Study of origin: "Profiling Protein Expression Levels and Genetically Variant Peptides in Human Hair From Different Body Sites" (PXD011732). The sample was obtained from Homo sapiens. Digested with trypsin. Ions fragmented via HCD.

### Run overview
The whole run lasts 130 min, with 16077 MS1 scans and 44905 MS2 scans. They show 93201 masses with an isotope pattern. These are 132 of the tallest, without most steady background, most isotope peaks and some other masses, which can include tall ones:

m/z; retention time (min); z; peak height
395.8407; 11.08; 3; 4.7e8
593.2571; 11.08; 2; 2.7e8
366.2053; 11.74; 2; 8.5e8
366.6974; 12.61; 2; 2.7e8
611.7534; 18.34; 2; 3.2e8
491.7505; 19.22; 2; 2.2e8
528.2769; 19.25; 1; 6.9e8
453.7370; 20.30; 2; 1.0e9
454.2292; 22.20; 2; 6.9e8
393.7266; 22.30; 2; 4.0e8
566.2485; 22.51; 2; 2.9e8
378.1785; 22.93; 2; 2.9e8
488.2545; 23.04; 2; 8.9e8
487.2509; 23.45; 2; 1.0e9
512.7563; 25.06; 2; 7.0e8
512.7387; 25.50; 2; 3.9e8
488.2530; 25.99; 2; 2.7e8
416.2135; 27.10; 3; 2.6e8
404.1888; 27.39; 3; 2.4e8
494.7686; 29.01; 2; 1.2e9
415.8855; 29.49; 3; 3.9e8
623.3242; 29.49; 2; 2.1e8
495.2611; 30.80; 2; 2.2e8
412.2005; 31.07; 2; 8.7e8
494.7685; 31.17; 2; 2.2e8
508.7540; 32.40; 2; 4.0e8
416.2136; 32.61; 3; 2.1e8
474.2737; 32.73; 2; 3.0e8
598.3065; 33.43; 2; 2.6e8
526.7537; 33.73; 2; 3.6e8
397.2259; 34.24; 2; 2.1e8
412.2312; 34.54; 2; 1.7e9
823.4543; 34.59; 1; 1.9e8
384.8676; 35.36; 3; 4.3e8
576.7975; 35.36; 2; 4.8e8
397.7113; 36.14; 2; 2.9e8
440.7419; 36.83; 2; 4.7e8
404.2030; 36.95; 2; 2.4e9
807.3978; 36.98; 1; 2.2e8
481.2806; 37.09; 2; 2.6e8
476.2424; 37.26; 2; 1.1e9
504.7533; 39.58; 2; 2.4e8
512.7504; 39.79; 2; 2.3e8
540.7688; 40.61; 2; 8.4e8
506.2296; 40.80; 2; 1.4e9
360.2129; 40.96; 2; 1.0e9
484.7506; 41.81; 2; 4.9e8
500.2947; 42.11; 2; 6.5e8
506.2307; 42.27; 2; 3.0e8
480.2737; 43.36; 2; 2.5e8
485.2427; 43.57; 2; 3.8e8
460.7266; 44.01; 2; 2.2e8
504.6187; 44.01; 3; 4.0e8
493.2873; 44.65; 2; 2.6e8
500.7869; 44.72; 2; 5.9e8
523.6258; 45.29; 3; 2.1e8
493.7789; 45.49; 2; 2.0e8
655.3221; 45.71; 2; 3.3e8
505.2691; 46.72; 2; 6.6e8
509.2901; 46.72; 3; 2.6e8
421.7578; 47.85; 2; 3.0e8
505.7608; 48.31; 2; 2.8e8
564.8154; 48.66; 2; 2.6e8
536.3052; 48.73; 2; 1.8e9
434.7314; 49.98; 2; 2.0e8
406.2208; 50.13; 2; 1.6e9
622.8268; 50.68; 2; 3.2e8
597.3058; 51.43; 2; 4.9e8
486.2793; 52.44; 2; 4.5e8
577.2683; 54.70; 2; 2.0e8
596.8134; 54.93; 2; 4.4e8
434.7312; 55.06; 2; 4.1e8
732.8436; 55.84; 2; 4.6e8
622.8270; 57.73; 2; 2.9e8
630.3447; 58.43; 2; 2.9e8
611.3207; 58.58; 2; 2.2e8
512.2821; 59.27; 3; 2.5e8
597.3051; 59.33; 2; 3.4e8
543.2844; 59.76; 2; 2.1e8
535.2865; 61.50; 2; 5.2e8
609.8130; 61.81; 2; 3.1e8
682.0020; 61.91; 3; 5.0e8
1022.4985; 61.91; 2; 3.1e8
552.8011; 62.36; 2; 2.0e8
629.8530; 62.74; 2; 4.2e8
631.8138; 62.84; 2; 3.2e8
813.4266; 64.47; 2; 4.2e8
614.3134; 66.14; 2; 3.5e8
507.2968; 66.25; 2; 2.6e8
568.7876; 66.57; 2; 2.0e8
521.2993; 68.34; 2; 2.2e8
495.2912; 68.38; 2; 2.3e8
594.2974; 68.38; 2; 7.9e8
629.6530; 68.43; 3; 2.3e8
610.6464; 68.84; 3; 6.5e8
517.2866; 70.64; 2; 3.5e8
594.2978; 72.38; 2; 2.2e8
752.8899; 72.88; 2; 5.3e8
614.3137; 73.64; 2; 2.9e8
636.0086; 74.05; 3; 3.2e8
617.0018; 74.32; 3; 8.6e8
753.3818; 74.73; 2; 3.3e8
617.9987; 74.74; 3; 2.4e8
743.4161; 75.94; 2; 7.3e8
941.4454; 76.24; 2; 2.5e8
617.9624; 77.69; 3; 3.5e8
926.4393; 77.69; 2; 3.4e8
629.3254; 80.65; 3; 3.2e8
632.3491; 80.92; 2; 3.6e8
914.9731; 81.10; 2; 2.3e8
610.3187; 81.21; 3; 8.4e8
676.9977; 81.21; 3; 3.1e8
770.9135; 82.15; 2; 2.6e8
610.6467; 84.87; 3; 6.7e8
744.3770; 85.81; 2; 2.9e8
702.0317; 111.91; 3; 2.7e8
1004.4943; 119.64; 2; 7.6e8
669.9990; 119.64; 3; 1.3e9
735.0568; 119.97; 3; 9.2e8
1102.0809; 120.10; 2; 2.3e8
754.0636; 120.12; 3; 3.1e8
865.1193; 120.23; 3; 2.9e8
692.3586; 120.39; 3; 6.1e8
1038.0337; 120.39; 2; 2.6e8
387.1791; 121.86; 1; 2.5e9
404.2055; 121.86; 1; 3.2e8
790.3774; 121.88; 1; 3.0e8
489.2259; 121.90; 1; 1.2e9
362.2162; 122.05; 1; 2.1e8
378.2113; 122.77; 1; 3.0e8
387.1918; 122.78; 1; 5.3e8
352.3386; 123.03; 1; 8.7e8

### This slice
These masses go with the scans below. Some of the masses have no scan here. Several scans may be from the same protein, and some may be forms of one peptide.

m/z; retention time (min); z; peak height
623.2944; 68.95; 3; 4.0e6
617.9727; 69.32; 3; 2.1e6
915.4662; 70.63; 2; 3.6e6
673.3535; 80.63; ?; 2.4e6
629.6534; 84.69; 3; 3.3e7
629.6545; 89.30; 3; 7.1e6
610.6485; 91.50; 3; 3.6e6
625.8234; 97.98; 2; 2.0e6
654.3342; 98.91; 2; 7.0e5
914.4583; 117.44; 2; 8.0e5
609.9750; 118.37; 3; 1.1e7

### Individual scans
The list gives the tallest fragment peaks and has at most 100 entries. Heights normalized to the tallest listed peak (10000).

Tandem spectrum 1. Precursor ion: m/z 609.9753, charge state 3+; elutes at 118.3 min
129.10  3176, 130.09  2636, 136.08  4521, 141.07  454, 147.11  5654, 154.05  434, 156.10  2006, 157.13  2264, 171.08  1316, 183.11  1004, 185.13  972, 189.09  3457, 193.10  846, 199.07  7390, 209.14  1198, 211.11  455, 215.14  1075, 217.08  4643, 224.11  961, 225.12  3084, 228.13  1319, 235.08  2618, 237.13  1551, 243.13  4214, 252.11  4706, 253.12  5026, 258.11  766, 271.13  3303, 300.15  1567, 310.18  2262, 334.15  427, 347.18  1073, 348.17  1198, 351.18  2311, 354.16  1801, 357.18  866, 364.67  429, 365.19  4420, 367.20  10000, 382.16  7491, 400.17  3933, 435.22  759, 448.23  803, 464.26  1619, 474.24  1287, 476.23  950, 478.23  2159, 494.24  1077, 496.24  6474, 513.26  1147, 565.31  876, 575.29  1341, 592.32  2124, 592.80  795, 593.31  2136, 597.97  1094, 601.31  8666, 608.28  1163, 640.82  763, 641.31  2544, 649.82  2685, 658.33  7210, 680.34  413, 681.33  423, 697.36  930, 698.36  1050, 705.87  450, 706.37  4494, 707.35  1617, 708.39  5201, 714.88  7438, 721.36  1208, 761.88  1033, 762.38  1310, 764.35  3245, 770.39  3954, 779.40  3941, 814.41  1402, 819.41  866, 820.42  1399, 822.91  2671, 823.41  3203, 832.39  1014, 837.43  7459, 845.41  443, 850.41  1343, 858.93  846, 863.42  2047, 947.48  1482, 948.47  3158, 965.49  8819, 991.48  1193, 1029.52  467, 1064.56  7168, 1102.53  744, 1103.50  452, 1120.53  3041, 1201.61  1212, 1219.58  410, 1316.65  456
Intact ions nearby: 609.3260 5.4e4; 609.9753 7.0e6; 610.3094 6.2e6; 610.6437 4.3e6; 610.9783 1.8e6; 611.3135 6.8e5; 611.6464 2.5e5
Fragment assignments: no assignments
Assignment: no reliable match

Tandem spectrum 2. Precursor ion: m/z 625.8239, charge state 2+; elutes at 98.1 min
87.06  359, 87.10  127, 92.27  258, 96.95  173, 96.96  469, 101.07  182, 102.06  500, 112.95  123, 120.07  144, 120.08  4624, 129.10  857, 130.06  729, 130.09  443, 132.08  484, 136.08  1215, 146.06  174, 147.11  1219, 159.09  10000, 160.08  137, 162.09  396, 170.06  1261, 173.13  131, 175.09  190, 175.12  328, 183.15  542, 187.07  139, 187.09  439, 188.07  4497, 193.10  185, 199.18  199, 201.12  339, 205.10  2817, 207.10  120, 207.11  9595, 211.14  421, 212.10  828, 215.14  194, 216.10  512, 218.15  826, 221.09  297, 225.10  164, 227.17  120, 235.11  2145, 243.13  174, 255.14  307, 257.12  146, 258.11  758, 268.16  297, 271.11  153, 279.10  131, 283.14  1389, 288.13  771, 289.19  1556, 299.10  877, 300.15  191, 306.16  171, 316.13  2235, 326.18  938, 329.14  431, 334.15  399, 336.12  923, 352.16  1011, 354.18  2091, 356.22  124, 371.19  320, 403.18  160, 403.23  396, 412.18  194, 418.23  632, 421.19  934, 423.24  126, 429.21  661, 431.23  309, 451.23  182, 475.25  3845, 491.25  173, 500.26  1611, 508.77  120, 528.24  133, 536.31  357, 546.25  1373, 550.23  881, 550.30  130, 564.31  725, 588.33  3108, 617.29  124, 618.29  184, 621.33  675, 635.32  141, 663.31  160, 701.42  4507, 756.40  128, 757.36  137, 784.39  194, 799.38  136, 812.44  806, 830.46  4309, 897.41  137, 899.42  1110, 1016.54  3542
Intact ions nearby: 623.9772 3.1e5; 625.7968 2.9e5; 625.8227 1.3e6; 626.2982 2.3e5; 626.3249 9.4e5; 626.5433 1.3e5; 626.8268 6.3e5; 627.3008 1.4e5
Fragment assignments: y1 at 147.11, y2 at 218.15, y3 at 289.19, y4 at 418.23, y5 at 475.25, y6 at 588.33, y7 at 701.42, y8 at 830.46, y9 at 1016.54, y9^2 at 508.77, b2 at 235.11, b3 at 421.19, b4 at 550.23, b5 at 663.31, y1-H2O at 129.10, y1-NH3 at 130.09, y2-NH3 at 201.12, y8-H2O at 812.44, y9-NH3^2 at 500.26, b3-H2O at 403.18, a2 at 207.11, a5 at 635.32, GE internal at 187.07, LI-CO internal at 199.18, EL-CO internal at 215.14, LI internal at 227.17, EL internal at 243.13, GEA internal at 258.11, WE-CO internal at 288.13, IGE internal at 300.15, FW-CO internal at 306.16, WE internal at 316.13, GEAA internal at 329.14, FW internal at 334.15, ELI internal at 356.22, IGEA internal at 371.19, WEL internal at 429.21, Imm-E at 102.06, Imm-F at 120.08, Imm-W at 159.09
Assignment: SFWELIGEAAK (very strong)

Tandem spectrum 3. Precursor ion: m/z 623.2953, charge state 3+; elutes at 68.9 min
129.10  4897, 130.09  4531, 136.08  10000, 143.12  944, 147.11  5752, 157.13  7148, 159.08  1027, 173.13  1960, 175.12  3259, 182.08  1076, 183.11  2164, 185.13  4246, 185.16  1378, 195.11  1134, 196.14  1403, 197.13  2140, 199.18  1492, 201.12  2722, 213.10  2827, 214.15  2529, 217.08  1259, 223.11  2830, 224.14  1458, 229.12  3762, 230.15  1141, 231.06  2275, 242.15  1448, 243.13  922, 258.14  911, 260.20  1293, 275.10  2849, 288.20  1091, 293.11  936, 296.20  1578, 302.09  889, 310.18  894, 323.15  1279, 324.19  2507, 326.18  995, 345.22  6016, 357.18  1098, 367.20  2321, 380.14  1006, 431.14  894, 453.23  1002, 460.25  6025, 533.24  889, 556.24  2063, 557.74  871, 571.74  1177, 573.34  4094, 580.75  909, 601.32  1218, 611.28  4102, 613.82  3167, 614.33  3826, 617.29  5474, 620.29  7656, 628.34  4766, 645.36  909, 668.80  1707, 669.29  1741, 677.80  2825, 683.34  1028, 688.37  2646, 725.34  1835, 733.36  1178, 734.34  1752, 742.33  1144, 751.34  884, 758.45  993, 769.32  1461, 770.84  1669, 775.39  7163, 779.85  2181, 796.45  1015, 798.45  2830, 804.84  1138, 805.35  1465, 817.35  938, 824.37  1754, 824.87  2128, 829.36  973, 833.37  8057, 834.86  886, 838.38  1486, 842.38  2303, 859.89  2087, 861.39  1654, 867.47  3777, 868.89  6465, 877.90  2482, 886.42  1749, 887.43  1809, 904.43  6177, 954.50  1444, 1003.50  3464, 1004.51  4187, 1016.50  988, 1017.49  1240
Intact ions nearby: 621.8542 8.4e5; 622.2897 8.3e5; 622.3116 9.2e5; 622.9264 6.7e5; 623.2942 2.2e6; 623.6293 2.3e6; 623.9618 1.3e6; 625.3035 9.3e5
Fragment assignments: y1 at 147.11, y2 at 310.18, y3 at 367.20, y10^2 at 601.32, y11^2 at 677.80, y12^2 at 734.34, y14^2 at 842.38, y15^2 at 877.90, b2 at 185.13, b10^2 at 580.75, b13^2 at 751.34, b14^2 at 779.85, b15^2 at 861.39, y1-H2O at 129.10, y1-NH3 at 130.09, y11-H2O^2 at 668.80, y11-NH3^2 at 669.29, y12-H2O^2 at 725.34, y14-H2O^2 at 833.37, y15-H2O^2 at 868.89, b10-H2O^2 at 571.74, b13-H2O^2 at 742.33, b14-H2O^2 at 770.84, a2 at 157.13, parent-H2O^3 at 617.29, VQE internal at 357.18, Imm-Y at 136.08
Assignment: LASELDHVQEVLEGYK with a calcium ion in place of two protons (+37.947 Da); the site is not settled (strong)

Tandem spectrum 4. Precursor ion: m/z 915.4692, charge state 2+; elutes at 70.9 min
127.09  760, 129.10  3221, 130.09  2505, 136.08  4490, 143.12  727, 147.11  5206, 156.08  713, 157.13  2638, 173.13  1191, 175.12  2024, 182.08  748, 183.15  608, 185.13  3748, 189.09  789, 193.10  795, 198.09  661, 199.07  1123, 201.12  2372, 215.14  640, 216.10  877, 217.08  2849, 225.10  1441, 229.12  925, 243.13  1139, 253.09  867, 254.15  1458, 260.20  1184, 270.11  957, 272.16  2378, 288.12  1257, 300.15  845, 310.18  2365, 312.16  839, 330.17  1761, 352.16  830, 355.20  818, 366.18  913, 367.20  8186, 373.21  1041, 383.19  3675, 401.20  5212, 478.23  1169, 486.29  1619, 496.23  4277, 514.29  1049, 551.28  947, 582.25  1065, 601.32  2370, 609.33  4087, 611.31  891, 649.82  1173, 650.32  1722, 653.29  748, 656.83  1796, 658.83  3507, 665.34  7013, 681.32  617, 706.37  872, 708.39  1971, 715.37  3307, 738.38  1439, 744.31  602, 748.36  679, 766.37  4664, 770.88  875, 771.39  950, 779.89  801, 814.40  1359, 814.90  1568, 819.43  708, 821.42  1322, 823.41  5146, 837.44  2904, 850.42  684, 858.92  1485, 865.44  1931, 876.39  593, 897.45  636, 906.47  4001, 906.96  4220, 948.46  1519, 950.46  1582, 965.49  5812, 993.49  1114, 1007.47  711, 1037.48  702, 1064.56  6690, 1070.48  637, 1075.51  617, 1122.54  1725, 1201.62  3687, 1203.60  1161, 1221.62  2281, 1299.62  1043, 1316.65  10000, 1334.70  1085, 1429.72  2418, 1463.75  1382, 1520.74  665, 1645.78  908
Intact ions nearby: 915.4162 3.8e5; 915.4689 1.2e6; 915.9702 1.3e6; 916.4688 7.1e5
Against scan 3, the neutral mass is about 37.94 Da lighter. The peaks in common include scan 3's b2, y1, y2, y3 and y10^2. Moved by the same mass, divided by the ion's charge: scan 3's y11^2 to 658.83, y12^2 to 715.37, y14^2 to 823.41, y15^2 to 858.92.
Fragment assignments: y1 at 147.11, y2 at 310.18, y3 at 367.20, y4 at 496.23, y5 at 609.33, y6 at 708.39, y7 at 837.44, y8 at 965.49, y9 at 1064.56, y10 at 1201.62, y10^2 at 601.32, y11 at 1316.65, y11^2 at 658.83, y12 at 1429.72, y12^2 at 715.37, y13^2 at 779.89, y14^2 at 823.41, y15^2 at 858.92, b2 at 185.13, b3 at 272.16, b4 at 401.20, b5 at 514.29, b7 at 766.37, b8 at 865.44, b9 at 993.49, b10 at 1122.54, b11 at 1221.62, b11^2 at 611.31, b12 at 1334.70, b13 at 1463.75, b14 at 1520.74, y1-H2O at 129.10, y1-NH3 at 130.09, y4-H2O at 478.23, y7-H2O at 819.43, y8-NH3 at 948.46, y11-NH3 at 1299.62, y11-H2O^2 at 649.82, y11-NH3^2 at 650.32, y12-H2O^2 at 706.37, y13-H2O^2 at 770.88, y14-H2O^2 at 814.40, y14-NH3^2 at 814.90, y15-NH3^2 at 850.42, b3-H2O at 254.15, b4-H2O at 383.19, b7-H2O at 748.36, b11-H2O at 1203.60, a2 at 157.13, a4 at 373.21, a5 at 486.29, a7 at 738.38, parent-H2O^2 at 906.47, parent-NH3^2 at 906.96, SE-CO internal at 189.09, SE-H2O internal at 199.07, LD-CO internal at 201.12, EL-CO internal at 215.14, SE internal at 217.08, DH-CO internal at 225.10, LD internal at 229.12, EL internal at 243.13, DH internal at 253.09, ASE-H2O internal at 270.11, ASE internal at 288.12, LEG internal at 300.15, SEL-H2O internal at 312.16, SEL internal at 330.17, DHV internal at 352.16, LDH internal at 366.18, Imm-Y at 136.08, y13-H2O^2+i at 771.39
Assignment: LASELDHVQEVLEGYK (very strong)

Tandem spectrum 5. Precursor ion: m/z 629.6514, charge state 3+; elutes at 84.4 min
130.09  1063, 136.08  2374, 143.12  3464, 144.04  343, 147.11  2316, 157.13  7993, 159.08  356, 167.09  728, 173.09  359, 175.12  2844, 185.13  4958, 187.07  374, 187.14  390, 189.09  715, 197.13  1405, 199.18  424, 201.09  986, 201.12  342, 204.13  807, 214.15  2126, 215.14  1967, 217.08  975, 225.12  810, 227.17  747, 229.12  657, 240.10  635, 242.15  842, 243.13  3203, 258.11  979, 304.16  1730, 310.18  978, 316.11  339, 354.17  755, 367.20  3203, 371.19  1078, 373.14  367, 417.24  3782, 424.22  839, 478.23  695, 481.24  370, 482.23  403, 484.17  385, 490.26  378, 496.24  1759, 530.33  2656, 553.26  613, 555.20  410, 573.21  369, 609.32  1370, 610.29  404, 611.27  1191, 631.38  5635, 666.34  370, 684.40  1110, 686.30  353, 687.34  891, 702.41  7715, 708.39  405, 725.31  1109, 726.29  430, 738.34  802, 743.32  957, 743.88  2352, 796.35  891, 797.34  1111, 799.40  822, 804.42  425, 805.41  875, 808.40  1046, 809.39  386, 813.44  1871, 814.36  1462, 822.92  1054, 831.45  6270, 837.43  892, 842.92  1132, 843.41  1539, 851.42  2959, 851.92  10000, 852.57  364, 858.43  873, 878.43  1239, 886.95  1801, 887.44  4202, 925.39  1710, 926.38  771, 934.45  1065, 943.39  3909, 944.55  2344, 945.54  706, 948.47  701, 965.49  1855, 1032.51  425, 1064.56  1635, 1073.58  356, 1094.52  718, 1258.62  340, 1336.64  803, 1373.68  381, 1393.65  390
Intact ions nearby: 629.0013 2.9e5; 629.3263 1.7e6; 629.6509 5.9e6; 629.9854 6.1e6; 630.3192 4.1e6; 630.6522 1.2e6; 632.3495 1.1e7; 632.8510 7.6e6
Fragment assignments: y1 at 175.12, y2 at 304.16, y3 at 417.24, y4 at 530.33, y5 at 631.38, y6 at 702.41, y7 at 831.45, y9 at 1073.58, b2 at 242.15, b3 at 371.19, y6-H2O at 684.40, y7-H2O at 813.44, b2-NH3 at 225.12, b3-NH3 at 354.17, b4-H2O at 481.24, b4-NH3 at 482.23, b5-NH3 at 611.27, b6-NH3 at 725.31, b8-NH3 at 925.39, a2 at 214.15
Assignment: QLEQENAELEATLLER as its M+1 isotope (strong)

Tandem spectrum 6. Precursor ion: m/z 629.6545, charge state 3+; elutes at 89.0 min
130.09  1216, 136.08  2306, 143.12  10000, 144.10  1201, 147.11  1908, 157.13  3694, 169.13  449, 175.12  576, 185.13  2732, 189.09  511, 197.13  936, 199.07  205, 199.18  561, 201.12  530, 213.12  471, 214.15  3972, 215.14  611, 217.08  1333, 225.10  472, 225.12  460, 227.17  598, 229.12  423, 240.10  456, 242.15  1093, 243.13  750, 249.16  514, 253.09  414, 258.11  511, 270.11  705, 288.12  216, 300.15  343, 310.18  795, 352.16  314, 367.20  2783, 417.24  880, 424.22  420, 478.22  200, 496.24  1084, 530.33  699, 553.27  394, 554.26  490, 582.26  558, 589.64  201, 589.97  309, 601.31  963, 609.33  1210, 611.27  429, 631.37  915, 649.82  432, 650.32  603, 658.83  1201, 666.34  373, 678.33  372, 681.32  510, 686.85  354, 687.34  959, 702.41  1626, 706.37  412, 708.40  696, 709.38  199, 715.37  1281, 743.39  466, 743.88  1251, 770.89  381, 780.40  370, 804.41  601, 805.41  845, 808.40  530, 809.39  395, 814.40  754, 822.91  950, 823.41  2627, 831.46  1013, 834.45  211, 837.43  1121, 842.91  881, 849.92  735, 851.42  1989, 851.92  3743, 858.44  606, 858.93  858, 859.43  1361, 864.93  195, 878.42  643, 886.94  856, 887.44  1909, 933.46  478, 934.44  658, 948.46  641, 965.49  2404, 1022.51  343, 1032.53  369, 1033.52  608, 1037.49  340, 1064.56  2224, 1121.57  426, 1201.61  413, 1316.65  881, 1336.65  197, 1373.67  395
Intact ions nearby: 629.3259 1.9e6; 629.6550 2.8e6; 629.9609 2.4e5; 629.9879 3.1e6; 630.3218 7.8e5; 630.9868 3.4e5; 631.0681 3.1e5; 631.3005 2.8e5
Relative to scan 4, this peptide measures about 57.02 Da heavier. Shared peaks include scan 4's y7, y8, y9, y10, y10^2, y11, y11^2 and y12^2. Moved by the same mass, divided by the ion's charge: scan 4's y13^2 to 808.40, y14^2 to 851.92, y15^2 to 887.44.
Fragment assignments: y1 at 147.11, y2 at 310.18, y3 at 367.20, y4 at 496.24, y5 at 609.33, y7 at 837.43, y8 at 965.49, y9 at 1064.56, y10 at 1201.61, y10^2 at 601.31, y11 at 1316.65, y11^2 at 658.83, y12^2 at 715.37, y13^2 at 808.40, y14^2 at 851.92, y15^2 at 887.44, b2 at 185.13, y1-NH3 at 130.09, y4-H2O at 478.22, y8-NH3 at 948.46, y11-H2O^2 at 649.82, y12-H2O^2 at 706.37, y14-H2O^2 at 842.91, y15-H2O^2 at 878.42, b14-H2O^2 at 780.40, a2 at 157.13, LD-CO internal at 201.12, LE-CO internal at 215.14, DH-CO internal at 225.10, LE-H2O internal at 225.12, LD internal at 229.12, QE-H2O internal at 240.10, LE internal at 243.13, DH internal at 253.09, QE internal at 258.11, E[+57.0215]L internal at 300.15, DHV internal at 352.16, Imm-Y at 136.08, y11-H2O^2+i at 650.32
Assignment: LASE[+57.0215]LDHVQEVLEGYK (weak) / LASELD[+57.0215]HVQEVLEGYK (very weak)
Localization is not certain.

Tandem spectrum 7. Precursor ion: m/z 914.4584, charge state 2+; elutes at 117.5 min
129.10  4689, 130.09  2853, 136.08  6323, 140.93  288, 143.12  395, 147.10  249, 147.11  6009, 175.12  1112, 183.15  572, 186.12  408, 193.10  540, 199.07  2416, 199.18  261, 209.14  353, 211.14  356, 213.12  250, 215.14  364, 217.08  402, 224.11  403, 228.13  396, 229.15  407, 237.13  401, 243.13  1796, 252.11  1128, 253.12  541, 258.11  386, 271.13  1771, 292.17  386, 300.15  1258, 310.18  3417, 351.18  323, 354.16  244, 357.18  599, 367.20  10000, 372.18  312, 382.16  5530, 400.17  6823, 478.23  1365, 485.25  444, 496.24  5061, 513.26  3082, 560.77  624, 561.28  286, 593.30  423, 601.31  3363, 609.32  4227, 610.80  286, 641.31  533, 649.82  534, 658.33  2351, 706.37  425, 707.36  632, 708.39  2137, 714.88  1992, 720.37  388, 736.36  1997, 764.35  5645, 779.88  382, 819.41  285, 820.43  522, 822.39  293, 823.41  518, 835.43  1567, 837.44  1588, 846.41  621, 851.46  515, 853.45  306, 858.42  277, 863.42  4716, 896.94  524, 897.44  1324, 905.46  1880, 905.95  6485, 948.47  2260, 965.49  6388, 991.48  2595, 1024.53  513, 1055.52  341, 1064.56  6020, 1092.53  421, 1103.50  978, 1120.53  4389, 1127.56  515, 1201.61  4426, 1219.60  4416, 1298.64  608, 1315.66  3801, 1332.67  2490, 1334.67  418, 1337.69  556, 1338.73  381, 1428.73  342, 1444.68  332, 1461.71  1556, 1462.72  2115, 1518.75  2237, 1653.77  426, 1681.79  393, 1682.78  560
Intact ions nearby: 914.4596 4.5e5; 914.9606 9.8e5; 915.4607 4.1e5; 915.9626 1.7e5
Fragment assignments: no assignments
Assignment: no confident match

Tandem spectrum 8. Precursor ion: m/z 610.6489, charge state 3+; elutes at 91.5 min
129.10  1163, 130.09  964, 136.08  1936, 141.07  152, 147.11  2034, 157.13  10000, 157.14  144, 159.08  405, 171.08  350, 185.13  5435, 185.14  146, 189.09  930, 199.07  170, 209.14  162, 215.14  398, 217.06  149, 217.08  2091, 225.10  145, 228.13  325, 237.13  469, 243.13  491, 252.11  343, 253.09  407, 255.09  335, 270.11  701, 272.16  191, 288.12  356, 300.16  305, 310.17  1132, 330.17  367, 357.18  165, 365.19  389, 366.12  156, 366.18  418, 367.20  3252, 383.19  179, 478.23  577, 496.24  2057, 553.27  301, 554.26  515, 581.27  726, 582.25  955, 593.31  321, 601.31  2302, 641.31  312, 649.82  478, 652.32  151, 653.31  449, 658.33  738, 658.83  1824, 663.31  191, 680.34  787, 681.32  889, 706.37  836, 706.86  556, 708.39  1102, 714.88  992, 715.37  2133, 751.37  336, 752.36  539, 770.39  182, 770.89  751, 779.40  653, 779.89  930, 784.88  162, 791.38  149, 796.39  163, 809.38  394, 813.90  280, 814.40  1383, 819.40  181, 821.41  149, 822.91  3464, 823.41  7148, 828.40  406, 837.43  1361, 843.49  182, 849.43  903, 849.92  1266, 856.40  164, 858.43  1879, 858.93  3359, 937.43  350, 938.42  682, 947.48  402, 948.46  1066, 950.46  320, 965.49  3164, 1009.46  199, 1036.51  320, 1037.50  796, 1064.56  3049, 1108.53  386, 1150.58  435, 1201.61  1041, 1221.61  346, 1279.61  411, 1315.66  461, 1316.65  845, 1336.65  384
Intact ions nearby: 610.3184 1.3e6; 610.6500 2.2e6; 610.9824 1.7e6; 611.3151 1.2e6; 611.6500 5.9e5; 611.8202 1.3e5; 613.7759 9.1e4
Same neutral mass as scan 4, in a different charge state, but 21 min later. The peaks in common include that scan's y10, y10^2, y11, y11^2, y12^2, y13^2, y14^2 and y15^2.
Fragment assignments: y1 at 147.11, y2 at 310.17, y3 at 367.20, y4 at 496.24, y6 at 708.39, y7 at 837.43, y8 at 965.49, y9 at 1064.56, y10 at 1201.61, y10^2 at 601.31, y11 at 1316.65, y11^2 at 658.83, y12^2 at 715.37, y13^2 at 779.89, y14^2 at 823.41, y15^2 at 858.93, b2 at 185.13, b3 at 272.16, b11 at 1221.61, y1-H2O at 129.10, y1-NH3 at 130.09, y4-H2O at 478.23, y8-H2O at 947.48, y8-NH3 at 948.46, y11-H2O^2 at 649.82, y12-H2O^2 at 706.37, y12-NH3^2 at 706.86, y13-H2O^2 at 770.89, y14-H2O^2 at 814.40, y15-H2O^2 at 849.92, b4-H2O at 383.19, b14-NH3^2 at 752.36, a2 at 157.13, AS-H2O internal at 141.07, AS internal at 159.08, SE-CO internal at 189.09, SE-H2O internal at 199.07, HV-CO internal at 209.14, EL-CO internal at 215.14, SE internal at 217.08, DH-CO internal at 225.10, VQ internal at 228.13, HV internal at 237.13, EL internal at 243.13, DH internal at 253.09, ASE-H2O internal at 270.11, ASE internal at 288.12, LEG internal at 300.16, SEL internal at 330.17, VQE internal at 357.18, HVQ internal at 365.19, LDH internal at 366.18, Imm-Y at 136.08
Assignment: LASELDHVQEVLEGYK (very strong)

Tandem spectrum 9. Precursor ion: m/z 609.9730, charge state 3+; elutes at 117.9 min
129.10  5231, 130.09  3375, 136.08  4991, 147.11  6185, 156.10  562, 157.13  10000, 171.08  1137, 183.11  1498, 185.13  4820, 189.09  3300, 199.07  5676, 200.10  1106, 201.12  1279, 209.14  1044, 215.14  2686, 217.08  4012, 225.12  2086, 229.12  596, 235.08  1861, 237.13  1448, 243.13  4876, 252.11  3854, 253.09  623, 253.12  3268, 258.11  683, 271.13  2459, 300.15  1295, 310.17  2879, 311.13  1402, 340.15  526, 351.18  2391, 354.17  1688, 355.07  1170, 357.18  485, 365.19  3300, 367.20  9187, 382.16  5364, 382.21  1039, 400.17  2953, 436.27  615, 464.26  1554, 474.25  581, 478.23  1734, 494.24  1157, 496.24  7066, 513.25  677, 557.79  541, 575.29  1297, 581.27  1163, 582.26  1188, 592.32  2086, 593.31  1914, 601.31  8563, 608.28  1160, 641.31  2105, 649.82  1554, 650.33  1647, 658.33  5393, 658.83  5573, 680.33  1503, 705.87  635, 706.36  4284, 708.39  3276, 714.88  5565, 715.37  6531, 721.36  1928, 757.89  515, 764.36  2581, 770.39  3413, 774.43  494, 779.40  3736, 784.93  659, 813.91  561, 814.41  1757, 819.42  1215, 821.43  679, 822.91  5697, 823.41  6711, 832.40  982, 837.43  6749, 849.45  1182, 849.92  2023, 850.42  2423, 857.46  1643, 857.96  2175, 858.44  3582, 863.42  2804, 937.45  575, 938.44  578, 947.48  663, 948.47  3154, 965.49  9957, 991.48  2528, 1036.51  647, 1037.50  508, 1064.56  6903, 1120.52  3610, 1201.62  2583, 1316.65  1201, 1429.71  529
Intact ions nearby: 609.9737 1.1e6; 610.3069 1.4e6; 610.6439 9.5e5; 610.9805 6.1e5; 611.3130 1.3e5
Fragment assignments: no assignments
Assignment: none found

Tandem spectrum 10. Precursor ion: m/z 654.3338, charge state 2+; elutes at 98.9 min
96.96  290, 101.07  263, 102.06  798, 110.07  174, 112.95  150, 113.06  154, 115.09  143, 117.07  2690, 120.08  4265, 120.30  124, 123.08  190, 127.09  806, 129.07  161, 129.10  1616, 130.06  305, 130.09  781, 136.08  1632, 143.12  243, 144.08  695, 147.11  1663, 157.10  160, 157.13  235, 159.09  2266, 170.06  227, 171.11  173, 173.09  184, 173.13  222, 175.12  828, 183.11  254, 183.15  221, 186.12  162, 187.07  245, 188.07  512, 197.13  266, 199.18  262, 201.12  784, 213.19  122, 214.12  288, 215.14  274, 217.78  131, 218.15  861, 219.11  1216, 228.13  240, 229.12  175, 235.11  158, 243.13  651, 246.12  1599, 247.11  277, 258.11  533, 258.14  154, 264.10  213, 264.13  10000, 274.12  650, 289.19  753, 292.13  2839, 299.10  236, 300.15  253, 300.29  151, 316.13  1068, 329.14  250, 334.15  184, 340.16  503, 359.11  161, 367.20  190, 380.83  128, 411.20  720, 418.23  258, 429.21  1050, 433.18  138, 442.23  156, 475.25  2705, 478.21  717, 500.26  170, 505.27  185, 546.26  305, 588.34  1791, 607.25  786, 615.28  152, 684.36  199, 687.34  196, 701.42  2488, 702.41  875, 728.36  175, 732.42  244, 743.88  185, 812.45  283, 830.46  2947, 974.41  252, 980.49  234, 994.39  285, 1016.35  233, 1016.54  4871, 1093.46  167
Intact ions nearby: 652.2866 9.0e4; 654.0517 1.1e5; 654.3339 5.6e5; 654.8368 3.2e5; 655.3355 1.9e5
Relative to scan 2, this peptide measures about 57.02 Da heavier. Shared peaks include that scan's y2, y3, y4, y5, y6, y7, y8 and y9. Moved by the same mass: that scan's b2 to 292.13, b3 to 478.21, b4 to 607.25.
Fragment assignments: y1 at 147.11, y2 at 218.15, y3 at 289.19, y4 at 418.23, y5 at 475.25, y6 at 588.34, y7 at 701.42, y8 at 830.46, y9 at 1016.54, b2 at 292.13, b3 at 478.21, b4 at 607.25, y1-H2O at 129.10, y1-NH3 at 130.09, y2-NH3 at 201.12, y8-H2O at 812.45, y9-NH3^2 at 500.26, b2-H2O at 274.12, a1 at 117.07, a2 at 264.13, IG-CO internal at 143.12, IG internal at 171.11, GE internal at 187.07, EL-CO internal at 215.14, EL internal at 243.13, GEA internal at 258.11, IGE internal at 300.15, WE internal at 316.13, GEAA internal at 329.14, FW internal at 334.15, WEL internal at 429.21, Imm-E at 102.06, Imm-F at 120.08, Imm-W at 159.09
Assignment: [+57.0215]-SFWELIGEAAK (moderate)

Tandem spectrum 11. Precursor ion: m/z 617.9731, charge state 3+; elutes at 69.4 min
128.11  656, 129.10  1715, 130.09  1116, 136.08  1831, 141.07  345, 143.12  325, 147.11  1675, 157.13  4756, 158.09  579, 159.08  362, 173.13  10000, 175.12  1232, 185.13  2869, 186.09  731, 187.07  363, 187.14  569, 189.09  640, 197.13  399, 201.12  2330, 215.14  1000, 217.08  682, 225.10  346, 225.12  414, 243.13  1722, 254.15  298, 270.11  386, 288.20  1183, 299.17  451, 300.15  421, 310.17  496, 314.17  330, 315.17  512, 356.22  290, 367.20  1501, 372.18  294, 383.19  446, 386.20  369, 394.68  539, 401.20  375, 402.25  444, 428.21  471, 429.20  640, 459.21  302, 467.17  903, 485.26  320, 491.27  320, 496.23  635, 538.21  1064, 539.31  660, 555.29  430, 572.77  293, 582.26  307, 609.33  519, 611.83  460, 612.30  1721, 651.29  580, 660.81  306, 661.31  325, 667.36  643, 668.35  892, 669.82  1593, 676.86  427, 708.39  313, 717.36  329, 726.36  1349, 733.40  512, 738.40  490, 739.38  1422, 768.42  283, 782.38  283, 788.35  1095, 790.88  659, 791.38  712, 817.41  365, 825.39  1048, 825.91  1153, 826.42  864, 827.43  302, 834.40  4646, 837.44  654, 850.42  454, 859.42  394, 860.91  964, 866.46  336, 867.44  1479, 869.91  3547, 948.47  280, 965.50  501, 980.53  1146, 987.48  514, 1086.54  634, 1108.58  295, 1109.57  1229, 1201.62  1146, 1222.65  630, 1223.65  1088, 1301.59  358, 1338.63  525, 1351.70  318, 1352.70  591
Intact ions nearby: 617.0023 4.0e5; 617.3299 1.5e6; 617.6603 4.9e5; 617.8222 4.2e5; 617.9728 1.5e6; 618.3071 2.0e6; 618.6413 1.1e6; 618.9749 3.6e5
Relative to scan 8, the neutral mass is about 21.97 Da heavier. The peaks in common include scan 8's y1, y2, y3, y4, y6, y7, y8 and y10. Shifted by that mass, divided by the ion's charge: that scan's y11 to 1338.63, y11^2 to 669.82, y12^2 to 726.36, y13^2 to 790.88, y14^2 to 834.40.
Fragment assignments: y1 at 147.11, y2 at 310.17, y3 at 367.20, y4 at 496.23, y6 at 708.39, y7 at 837.44, y8 at 965.50, y10 at 1201.62, y11 at 1338.63, y11^2 at 669.82, y12^2 at 726.36, y13^2 at 790.88, y14^2 at 834.40, y15^2 at 869.91, b2 at 185.13, b4 at 401.20, b6 at 651.29, b7 at 788.35, b7^2 at 394.68, b10^2 at 572.77, y1-H2O at 129.10, y1-NH3 at 130.09, y8-NH3 at 948.47, y11-H2O^2 at 660.81, y11-NH3^2 at 661.31, y12-H2O^2 at 717.36, y14-H2O^2 at 825.39, y15-H2O^2 at 860.91, b3-H2O at 254.15, b4-H2O at 383.19, a2 at 157.13, AS-H2O internal at 141.07, AS internal at 159.08, EG internal at 187.07, SE-CO internal at 189.09, EL-CO internal at 215.14, SE internal at 217.08, EL-H2O internal at 225.12, EL internal at 243.13, LEG internal at 300.15, SELD[+21.9819] internal at 467.17, Imm-Y at 136.08, y13^2+i at 791.38
Assignment: LASELDHVQEVLEGYK and a sodium ion in place of a proton (+21.982 Da), position not fixed by the fragments (strong)

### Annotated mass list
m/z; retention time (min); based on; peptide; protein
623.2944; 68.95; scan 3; LASELDHVQEVLEGYK + a calcium ion in place of two protons (+37.947 Da) (site open); -
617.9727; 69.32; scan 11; LASELDHVQEVLEGYK with a sodium ion in place of a proton (+21.982 Da) (unlocalised); -
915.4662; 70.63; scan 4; LASELDHVQEVLEGYK; -
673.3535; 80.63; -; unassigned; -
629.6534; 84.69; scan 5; QLEQENAELEATLLER as its M+1 isotope; KRT38 (or a close relative)
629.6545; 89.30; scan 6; LASE[+57.0215]LDHVQEVLEGYK (uncertain); -
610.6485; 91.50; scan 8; LASELDHVQEVLEGYK; -
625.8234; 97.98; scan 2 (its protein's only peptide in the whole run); SFWELIGEAAK; S100A14 (rests on one peptide)
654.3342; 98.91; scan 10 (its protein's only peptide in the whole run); [+57.0215]-SFWELIGEAAK (uncertain); S100A14, if the peptide is right (rests on one peptide)
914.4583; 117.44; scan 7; unassigned; -
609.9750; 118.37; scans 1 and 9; unassigned; -